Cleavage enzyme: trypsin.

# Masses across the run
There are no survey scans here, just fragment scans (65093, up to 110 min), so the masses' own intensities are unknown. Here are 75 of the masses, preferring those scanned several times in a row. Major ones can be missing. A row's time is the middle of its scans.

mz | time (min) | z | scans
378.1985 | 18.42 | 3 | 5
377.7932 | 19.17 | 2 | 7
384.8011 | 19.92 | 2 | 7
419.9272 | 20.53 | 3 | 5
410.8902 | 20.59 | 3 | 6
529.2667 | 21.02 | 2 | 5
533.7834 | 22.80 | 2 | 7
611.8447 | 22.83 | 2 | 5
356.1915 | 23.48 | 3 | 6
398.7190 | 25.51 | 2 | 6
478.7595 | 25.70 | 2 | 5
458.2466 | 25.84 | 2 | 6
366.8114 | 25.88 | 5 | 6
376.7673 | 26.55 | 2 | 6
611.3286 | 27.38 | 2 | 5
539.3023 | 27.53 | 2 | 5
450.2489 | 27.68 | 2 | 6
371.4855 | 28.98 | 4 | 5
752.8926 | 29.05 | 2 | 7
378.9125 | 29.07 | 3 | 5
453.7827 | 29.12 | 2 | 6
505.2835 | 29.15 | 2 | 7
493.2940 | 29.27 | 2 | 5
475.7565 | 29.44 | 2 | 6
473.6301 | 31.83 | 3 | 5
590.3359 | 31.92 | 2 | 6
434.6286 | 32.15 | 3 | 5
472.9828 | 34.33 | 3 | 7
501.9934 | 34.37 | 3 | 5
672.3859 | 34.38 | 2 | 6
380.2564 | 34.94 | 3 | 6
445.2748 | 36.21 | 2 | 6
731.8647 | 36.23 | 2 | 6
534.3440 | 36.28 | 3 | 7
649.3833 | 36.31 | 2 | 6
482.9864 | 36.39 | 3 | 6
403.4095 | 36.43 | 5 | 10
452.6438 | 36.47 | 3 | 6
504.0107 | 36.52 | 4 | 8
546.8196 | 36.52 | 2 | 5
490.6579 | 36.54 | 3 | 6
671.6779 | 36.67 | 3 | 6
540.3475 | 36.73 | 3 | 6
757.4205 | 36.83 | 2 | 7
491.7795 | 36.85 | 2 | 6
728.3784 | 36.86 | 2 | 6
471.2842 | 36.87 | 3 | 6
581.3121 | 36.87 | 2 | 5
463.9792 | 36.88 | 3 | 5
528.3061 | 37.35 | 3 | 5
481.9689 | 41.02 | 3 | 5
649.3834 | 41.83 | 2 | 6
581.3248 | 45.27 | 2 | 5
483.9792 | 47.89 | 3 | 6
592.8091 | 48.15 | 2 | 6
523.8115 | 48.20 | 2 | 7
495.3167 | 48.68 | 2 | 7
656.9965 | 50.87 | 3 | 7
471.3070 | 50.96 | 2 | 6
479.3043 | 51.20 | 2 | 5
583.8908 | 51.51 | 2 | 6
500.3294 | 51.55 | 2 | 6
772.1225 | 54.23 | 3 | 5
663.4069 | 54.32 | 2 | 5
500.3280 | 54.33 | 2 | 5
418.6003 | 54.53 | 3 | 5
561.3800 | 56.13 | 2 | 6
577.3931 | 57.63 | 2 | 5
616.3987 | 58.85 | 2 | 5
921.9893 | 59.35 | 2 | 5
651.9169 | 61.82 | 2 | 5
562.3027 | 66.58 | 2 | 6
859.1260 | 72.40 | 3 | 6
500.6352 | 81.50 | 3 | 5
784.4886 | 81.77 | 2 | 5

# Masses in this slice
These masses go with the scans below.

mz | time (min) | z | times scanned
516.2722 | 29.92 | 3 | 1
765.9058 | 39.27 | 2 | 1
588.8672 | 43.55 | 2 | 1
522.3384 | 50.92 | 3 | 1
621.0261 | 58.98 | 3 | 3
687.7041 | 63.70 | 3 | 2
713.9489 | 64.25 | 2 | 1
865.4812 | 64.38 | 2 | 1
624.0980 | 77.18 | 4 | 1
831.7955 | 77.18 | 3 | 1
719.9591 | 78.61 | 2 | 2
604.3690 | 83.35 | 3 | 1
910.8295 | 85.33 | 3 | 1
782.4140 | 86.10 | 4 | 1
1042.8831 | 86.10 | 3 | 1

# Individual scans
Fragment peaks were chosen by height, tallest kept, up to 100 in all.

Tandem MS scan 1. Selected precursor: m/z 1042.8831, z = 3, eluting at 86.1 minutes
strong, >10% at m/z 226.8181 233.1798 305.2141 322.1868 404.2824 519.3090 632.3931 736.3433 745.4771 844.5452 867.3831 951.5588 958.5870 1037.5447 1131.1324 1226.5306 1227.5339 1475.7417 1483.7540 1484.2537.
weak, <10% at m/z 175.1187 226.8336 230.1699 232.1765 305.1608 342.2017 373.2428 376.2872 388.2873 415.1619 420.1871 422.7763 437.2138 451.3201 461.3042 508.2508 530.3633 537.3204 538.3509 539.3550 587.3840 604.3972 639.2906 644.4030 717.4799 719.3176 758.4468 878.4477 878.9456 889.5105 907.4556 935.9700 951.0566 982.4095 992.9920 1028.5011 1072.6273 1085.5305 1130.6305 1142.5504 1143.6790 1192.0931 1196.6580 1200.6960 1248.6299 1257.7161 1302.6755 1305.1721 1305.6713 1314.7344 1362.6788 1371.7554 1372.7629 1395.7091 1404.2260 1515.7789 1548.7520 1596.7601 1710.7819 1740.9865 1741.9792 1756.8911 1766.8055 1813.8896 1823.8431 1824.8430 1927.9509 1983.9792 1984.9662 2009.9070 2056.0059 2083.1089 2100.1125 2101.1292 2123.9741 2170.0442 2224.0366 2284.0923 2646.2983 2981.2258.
Labelled peaks:
y1 175.12
y2 322.19
y3 437.21
y4 508.25
y5 639.29
y6 736.34
y7 867.38
y8 982.41
y10 1226.53
y12++ 878.45
y16 1983.98
b1 404.28
b2 519.31
b3 632.39
b4 745.48
b5 844.55
b6 958.59
b7 1072.63
b9 1200.70
b10 1257.72
b11 1314.73
b12 1371.76
b14++ 951.06
b17++ 1130.63
y2-NH3 305.16
y3-NH3 420.19
y6-NH3 719.32
a1 376.29
a3 604.40
a4 717.48
int DIL 342.20
int PMAD 415.16
int PK[TMTpro] 530.36
int GPK[TMTpro] 587.38
int GGPK[TMTpro] 644.40
int PK[TMTpro]PFD 889.51
cleaved tag 305.21
b14++ iso1 951.56
b17++ iso1 1131.13
y10 iso1 1227.53
b12 iso1 1372.76
y16 iso1 1984.97
Sequences that fit: {"[TMTpro]-VDILVNNAGGGGPK[TMTpro]PFDMPMADFR": "99%"}

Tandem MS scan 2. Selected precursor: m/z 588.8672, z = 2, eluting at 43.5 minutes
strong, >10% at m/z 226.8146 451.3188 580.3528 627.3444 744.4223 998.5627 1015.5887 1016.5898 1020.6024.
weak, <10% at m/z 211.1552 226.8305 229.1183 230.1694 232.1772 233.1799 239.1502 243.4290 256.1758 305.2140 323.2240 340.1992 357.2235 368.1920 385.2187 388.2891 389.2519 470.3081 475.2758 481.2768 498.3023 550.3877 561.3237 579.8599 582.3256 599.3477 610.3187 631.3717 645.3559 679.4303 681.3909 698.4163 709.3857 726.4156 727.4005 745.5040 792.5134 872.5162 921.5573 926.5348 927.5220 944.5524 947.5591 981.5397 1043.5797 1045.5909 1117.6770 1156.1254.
Labelled peaks:
y1 451.32
y2 550.39
y3 679.43
y4 792.51
y5 921.56
b2 256.18
b3 385.22
b4 498.30
b5 627.34
b6 726.42
b2-NH3 239.15
b3-NH3 368.19
b4-NH3 481.28
b5-NH3 610.32
b6-NH3 709.39
a3 357.22
a4 470.31
a5 599.35
a6 698.42
p-H2O++ 579.86
p-NH3++ 580.35
cleaved tag 305.21
Sequences that fit: {"RVEIEVK[TMTpro]": "99%"}

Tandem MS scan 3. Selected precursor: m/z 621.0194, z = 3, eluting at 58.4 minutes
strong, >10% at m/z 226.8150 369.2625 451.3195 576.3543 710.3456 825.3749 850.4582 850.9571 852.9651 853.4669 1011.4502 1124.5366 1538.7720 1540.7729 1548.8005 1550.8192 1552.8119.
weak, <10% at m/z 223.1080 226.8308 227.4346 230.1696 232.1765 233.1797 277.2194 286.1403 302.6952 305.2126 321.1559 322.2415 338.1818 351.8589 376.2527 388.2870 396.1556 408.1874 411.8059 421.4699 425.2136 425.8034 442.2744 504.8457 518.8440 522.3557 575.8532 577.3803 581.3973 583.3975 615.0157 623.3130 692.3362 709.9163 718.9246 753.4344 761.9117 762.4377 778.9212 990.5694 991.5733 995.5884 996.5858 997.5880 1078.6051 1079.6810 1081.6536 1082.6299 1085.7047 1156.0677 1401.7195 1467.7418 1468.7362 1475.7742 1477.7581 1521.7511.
Labelled peaks:
y2 338.18
y3 425.21
y5 623.31
y6 710.35
y7 825.37
y8 1011.45
y9 1124.54
b1++ 369.26
b2++ 425.80
b3++ 518.84
b4++ 576.35
b7++ 718.92
b8++ 762.44
y2-NH3 321.16
y3-NH3 408.19
y6-H2O 692.34
b7-H2O++ 709.92
b8-H2O++ 753.43
p-H2O+++ 615.02
int SPT 286.14
cleaved tag 305.21
Sequences that fit: {"[TMTpro]-K[TMTpro]IWDSPTSYR": "99%"}

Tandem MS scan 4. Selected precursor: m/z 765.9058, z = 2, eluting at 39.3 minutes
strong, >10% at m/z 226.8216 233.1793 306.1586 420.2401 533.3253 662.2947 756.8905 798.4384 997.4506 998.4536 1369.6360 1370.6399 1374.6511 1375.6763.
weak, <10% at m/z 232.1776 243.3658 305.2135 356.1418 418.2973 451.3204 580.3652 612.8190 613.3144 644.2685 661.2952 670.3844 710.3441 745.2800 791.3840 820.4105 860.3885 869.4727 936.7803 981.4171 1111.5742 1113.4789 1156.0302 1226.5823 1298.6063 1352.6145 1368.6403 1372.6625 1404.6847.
Labelled peaks:
y1 451.32
y2 580.37
y4 798.44
y7 1111.57
b1 420.24
b5 820.41
p-H2O++ 756.89
cleaved tag 305.21
Sequences that fit: {"[TMTpro]-DAQNSMEK[TMTpro]": "90%"}
Looks chimeric with: [TMTpro]-LDHQAPEEMR/2 at m/z 765.39, with y2 306.16, b2 533.33, y5 661.30, b3 670.38, y7 860.39, y8 997.45

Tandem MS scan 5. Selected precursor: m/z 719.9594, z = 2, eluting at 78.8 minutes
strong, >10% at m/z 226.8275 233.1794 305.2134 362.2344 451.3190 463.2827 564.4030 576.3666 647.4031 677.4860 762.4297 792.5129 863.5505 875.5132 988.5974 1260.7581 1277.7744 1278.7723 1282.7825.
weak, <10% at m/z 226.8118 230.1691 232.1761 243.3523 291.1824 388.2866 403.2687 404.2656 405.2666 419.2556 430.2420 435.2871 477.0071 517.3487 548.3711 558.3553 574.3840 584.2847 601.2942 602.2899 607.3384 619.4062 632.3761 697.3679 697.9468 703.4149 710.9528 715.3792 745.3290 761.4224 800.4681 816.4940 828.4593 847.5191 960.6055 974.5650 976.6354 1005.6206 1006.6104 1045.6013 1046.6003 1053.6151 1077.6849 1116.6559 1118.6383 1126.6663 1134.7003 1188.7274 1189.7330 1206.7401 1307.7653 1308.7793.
Labelled peaks:
y1 451.32
y2 564.40
y3 677.49
y4 792.51
y5 863.55
y6 976.64
y7 1077.68
b1 362.23
b2 463.28
b3 576.37
b4 647.40
b5 762.43
b6 875.51
b7 988.60
b3-H2O 558.36
a2 435.29
a3 548.37
a4 619.41
a6 847.52
a7 960.61
p-H2O++ 710.95
cleaved tag 305.21
Sequences that fit: {"[TMTpro]-GTLADILK[TMTpro]": "99%"}

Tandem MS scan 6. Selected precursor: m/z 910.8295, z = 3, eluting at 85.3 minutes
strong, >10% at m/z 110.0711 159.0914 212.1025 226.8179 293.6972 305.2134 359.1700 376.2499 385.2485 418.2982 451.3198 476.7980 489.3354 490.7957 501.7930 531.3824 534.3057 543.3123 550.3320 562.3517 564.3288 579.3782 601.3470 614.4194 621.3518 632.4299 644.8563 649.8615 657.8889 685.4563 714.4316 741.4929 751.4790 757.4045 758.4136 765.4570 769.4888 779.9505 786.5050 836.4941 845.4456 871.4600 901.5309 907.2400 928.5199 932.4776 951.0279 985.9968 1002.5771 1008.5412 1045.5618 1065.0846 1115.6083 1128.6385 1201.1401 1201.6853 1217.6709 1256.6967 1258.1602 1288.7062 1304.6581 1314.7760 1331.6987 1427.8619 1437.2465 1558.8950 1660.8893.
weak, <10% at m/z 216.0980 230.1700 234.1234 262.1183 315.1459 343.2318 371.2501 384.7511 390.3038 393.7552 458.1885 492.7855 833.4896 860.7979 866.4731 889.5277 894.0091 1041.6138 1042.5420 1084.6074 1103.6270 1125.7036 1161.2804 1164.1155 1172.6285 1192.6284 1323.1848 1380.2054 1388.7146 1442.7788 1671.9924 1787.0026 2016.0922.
Labelled peaks:
y1 451.32
y2 579.38
y3 765.46
y4 928.52
y5 1041.61
y6 1128.64
y8 1256.70
y9 1442.78
y10++ 757.40
b1 376.25
b2 489.34
b4 685.46
b5 786.51
b6 901.53
b7 1002.58
b8 1103.63
b9 1217.67
b10 1288.71
y2-NH3 562.35
int GAS 216.10
int AWG 315.15
immonium W 159.09
cleaved tag 305.21
Sequences that fit: {"[TMTpro]-ALPVTDTTNAWGASIYWQK[TMTpro]": "99%"}

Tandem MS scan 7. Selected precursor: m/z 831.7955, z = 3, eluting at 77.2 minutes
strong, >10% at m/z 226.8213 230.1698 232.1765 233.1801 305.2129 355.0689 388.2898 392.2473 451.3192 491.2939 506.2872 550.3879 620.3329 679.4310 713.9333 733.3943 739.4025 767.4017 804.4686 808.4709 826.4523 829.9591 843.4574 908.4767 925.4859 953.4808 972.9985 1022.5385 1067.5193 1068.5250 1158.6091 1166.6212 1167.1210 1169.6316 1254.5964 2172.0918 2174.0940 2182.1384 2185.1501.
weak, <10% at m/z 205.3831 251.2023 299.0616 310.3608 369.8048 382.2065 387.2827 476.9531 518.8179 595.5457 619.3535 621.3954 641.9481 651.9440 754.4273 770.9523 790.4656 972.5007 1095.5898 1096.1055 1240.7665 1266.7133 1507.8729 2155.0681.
Labelled peaks:
y1 451.32
y2 550.39
y3 679.43
y4 808.47
y5 1240.77
y6++ 713.93
y7++ 770.95
b1 392.25
b2 506.29
b3 620.33
b4 767.40
b5 953.48
b6 1067.52
b8++ 843.46
b10++ 972.50
y4-H2O 790.47
a4 739.40
a5 925.49
cleaved tag 305.21
b6 iso1 1068.53
Sequences that fit: {"[TMTpro]-SNNFWNWK[TMTpro]EEVK[TMTpro]": "99%"}

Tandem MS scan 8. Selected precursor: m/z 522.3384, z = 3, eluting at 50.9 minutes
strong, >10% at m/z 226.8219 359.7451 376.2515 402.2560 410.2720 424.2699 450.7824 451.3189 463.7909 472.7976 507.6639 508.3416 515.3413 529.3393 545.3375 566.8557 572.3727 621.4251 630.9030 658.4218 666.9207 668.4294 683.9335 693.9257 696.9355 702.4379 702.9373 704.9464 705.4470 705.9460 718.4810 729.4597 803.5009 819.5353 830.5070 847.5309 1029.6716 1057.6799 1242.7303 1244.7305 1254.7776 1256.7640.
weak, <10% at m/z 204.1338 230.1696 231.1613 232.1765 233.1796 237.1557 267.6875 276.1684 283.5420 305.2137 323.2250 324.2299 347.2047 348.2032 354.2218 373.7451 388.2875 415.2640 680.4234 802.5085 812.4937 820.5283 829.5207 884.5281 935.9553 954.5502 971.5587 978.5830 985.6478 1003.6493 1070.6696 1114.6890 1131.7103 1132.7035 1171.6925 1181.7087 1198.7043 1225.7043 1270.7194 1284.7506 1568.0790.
Labelled peaks:
y1 451.32
y2 508.34
y3 621.43
y4 718.48
y4++ 359.75
y5 819.54
y5++ 410.27
y7 1003.65
b1++ 231.16
b4++ 373.75
b5 847.53
b5++ 424.27
b6++ 472.80
b7 1057.68
b7++ 529.34
b8 1114.69
y5-NH3 802.51
y7-H2O 985.65
b2-NH3 545.34
b3-NH3 658.42
b4-NH3 729.46
b5-H2O 829.52
b5-NH3 830.51
b5-H2O++ 415.26
b6-H2O++ 463.79
a7 1029.67
cleaved tag 305.21
Sequences that fit: {"[TMTpro]-RTLATPIGK[TMTpro]": "99%"}

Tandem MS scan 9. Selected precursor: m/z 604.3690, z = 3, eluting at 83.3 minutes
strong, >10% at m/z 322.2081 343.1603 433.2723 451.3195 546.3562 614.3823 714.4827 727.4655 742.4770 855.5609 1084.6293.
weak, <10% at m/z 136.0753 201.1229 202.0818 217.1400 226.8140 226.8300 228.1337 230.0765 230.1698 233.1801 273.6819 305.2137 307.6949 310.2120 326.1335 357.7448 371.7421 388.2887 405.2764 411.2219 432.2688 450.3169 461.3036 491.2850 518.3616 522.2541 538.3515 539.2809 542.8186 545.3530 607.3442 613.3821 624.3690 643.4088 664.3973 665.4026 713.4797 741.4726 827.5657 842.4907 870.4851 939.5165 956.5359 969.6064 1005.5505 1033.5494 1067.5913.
Labelled peaks:
y1 451.32
y2 614.38
y2++ 307.69
y3 727.47
y4 842.49
y5 956.54
b1 433.27
b2 546.36
b3 643.41
b4 742.48
b5 855.56
b6 969.61
b7 1084.63
y5-NH3 939.52
y8-H2O++ 624.37
a1 405.28
a2 518.36
a4 714.48
a5 827.57
int ND-CO 202.08
int LN 228.13
int ND 230.08
int LPV 310.21
int LND 343.16
int PVLND 539.28
immonium Y 136.08
cleaved tag 305.21
Sequences that fit: {"[TMTpro]-QLPVLNDLYK[TMTpro]": "99%"}

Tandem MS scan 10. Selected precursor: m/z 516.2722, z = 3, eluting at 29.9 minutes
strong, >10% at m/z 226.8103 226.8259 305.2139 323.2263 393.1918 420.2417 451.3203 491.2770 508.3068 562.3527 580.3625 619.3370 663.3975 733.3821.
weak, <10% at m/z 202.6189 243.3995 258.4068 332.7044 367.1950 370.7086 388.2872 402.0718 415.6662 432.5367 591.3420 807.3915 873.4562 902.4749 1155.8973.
Against scan 4, this peptide measures about 16.00 Da heavier. The peaks in common include that scan's b1, y1 and y2.
Labelled peaks:
y1 451.32
y2 580.36
b1 420.24
b2 491.28
b3 619.34
b4 733.38
y2-H2O 562.35
y3-CH4SO 663.40
a3 591.34
cleaved tag 305.21
Sequences that fit: {"[TMTpro]-DAQNSM[Oxidation]EK[TMTpro]": "99%"}

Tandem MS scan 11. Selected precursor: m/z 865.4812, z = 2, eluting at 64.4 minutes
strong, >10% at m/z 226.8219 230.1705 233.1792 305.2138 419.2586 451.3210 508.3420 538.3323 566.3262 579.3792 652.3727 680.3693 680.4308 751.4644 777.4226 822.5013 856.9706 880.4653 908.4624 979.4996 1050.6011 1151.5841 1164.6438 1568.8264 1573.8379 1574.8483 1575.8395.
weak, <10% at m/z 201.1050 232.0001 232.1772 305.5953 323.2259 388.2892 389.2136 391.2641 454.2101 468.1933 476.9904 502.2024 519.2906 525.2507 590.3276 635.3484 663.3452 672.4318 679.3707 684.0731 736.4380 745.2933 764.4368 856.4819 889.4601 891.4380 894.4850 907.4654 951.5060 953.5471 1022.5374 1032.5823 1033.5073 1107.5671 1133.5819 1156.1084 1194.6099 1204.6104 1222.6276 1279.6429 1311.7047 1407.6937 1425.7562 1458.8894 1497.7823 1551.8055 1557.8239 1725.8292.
Labelled peaks:
y1 451.32
y2 508.34
y3 579.38
y4 680.43
y5 751.46
y6 822.50
y7 953.55
y8 1050.60
y9 1164.64
y10 1311.70
b1 419.26
b2 566.33
b3 680.37
b4 777.42
b5 908.46
b6 979.50
b8 1151.58
b9 1222.63
b10 1279.64
y8-H2O 1032.58
b3-NH3 663.35
b5-NH3 891.44
b7-NH3 1033.51
b8-H2O 1133.58
b9-H2O 1204.61
a1 391.26
a2 538.33
a3 652.37
a5 880.47
a6 951.51
p-H2O++ 856.48
p-NH3++ 856.97
cleaved tag 305.21
Sequences that fit: {"[TMTpro]-NFNPMAATAGK[TMTpro]": "99%"}

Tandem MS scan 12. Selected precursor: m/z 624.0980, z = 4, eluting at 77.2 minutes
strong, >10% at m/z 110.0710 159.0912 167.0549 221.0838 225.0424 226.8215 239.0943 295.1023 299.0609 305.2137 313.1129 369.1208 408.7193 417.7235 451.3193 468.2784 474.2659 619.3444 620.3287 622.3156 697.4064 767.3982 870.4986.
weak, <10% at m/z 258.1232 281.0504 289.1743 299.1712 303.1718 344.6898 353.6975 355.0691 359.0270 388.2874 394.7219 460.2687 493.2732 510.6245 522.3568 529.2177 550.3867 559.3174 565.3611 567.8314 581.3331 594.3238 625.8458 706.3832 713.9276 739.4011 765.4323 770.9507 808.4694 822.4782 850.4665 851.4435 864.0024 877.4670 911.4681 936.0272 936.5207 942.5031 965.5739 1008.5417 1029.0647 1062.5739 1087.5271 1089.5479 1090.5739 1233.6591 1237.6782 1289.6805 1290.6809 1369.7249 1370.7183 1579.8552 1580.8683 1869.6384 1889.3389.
Same neutral mass as scan 7, at another charge and at about the same time. Shared peaks include that scan's b3, b4, y1, y2, y4, y6++ and y7++.
Labelled peaks:
y1 451.32
y2 550.39
y4 808.47
y6++ 713.93
y7++ 770.95
b3 620.33
b4 767.40
a4 739.40
immonium W 159.09
cleaved tag 305.21
Sequences that fit: {"[TMTpro]-SNNFWNWK[TMTpro]EEVK[TMTpro]": "90%"}

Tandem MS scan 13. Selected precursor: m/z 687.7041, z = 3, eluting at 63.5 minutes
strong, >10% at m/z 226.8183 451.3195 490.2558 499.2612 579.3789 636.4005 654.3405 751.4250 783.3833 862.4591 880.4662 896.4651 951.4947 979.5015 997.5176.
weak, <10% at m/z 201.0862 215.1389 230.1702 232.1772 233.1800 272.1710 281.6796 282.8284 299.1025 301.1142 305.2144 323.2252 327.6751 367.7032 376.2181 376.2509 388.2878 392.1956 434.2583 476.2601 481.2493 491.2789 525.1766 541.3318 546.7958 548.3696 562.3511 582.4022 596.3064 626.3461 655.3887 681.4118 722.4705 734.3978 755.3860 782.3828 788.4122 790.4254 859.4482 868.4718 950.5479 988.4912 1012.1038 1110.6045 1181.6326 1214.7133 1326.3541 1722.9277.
Labelled peaks:
y1 451.32
y2 579.38
y3 636.40
y4 751.43
y4++ 376.22
y5 880.47
y6 951.49
y6++ 476.26
b1 434.26
b2 491.28
b3 654.34
b4 783.38
b5 896.47
b6 997.52
b7 1110.60
b8 1181.63
y2-NH3 562.35
y2-NH3++ 281.68
y4-NH3 734.40
y4-NH3++ 367.70
y5-H2O 862.46
b6-H2O 979.50
a3 626.35
a4 755.39
a5 868.47
int AE 201.09
int IT 215.14
int DGQ 301.11
cleaved tag 305.21
Sequences that fit: {"[TMTpro]-EGYEITLAEDGQK[TMTpro]": "99%"}

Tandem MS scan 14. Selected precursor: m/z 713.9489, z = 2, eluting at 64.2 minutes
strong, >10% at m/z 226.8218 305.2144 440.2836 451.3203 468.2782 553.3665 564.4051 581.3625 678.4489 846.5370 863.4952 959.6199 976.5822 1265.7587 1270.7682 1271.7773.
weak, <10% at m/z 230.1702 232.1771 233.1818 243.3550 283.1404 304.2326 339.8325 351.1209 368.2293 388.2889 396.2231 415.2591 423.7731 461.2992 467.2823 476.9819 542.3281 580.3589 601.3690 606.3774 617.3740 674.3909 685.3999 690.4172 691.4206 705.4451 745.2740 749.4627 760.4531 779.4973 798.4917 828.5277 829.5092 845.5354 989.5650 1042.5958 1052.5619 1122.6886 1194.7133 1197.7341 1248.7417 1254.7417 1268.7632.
Labelled peaks:
y1 451.32
y2 564.41
y3 678.45
y5 846.54
y5++ 423.77
y6 959.62
b1 468.28
b2 581.36
b5 863.50
b6 976.58
y5-NH3 829.51
y5-NH3++ 415.26
a1 440.28
a2 553.37
int PAN 283.14
int IPAN 396.22
cleaved tag 305.21
Sequences that fit: {"[TMTpro]-YIPANIK[TMTpro]": "95%"}

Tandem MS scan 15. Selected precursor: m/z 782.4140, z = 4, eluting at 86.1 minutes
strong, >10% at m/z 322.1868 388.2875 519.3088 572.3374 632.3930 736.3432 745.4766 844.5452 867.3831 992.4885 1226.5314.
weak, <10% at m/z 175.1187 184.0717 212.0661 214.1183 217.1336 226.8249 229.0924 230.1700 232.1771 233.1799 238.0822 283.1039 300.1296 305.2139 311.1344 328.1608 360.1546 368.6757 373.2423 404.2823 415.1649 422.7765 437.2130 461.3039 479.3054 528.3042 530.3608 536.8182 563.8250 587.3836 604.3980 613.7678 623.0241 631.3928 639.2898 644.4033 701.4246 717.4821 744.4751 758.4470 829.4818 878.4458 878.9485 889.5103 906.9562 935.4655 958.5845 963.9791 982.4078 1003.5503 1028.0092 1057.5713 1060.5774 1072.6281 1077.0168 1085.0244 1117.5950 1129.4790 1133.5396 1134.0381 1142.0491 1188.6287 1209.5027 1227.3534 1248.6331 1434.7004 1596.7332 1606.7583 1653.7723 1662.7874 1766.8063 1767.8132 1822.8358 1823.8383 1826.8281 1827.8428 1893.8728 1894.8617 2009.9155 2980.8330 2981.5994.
Same neutral mass as scan 1, in a different charge state and at about the same time. Recurring here: scan 1's y2, y3, y5, y6, y7, y8, y10 and y12++.
Labelled peaks:
y1 175.12
y2 322.19
y3 437.21
y5 639.29
y6 736.34
y6++ 368.68
y7 867.38
y8 982.41
y9 1129.48
y10 1226.53
y10++ 613.77
y12++ 878.45
y13++ 906.96
y14++ 935.47
y15++ 963.98
y16++ 992.49
y17++ 1028.01
y18++ 1085.02
y19++ 1142.05
b1 404.28
b2 519.31
b3 632.39
b4 745.48
b5 844.55
b6 958.58
b7 1072.63
y10-NH3 1209.50
y19-NH3++ 1133.54
a3 604.40
a4 717.48
int VN 214.12
int NN 229.09
int NNA 300.13
int VNN 328.16
int PFD 360.15
int PMAD 415.16
int PK[TMTpro] 530.36
int GPK[TMTpro] 587.38
int GGPK[TMTpro] 644.40
int PK[TMTpro]PFD 889.51
cleaved tag 305.21
y12++ iso1 878.95
y19-NH3++ iso1 1134.04
Sequences that fit: {"[TMTpro]-VDILVNNAGGGGPK[TMTpro]PFDMPMADFR": "99%"}

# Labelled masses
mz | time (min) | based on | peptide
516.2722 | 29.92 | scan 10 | [TMTpro]-DAQNSM[Oxidation]EK[TMTpro]
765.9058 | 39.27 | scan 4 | [TMTpro]-DAQNSMEK[TMTpro]
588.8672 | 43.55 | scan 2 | RVEIEVK[TMTpro]
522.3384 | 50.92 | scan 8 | [TMTpro]-RTLATPIGK[TMTpro]
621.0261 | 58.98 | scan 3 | [TMTpro]-K[TMTpro]IWDSPTSYR
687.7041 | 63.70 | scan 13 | [TMTpro]-EGYEITLAEDGQK[TMTpro]
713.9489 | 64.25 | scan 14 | [TMTpro]-YIPANIK[TMTpro]
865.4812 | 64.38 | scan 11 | [TMTpro]-NFNPMAATAGK[TMTpro]
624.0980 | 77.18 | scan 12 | [TMTpro]-SNNFWNWK[TMTpro]EEVK[TMTpro]
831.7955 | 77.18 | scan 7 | [TMTpro]-SNNFWNWK[TMTpro]EEVK[TMTpro]
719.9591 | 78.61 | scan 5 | [TMTpro]-GTLADILK[TMTpro]
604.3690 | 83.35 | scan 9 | [TMTpro]-QLPVLNDLYK[TMTpro]
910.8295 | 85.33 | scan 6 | [TMTpro]-ALPVTDTTNAWGASIYWQK[TMTpro]
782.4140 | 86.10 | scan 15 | [TMTpro]-VDILVNNAGGGGPK[TMTpro]PFDMPMADFR
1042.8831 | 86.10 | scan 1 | [TMTpro]-VDILVNNAGGGGPK[TMTpro]PFDMPMADFR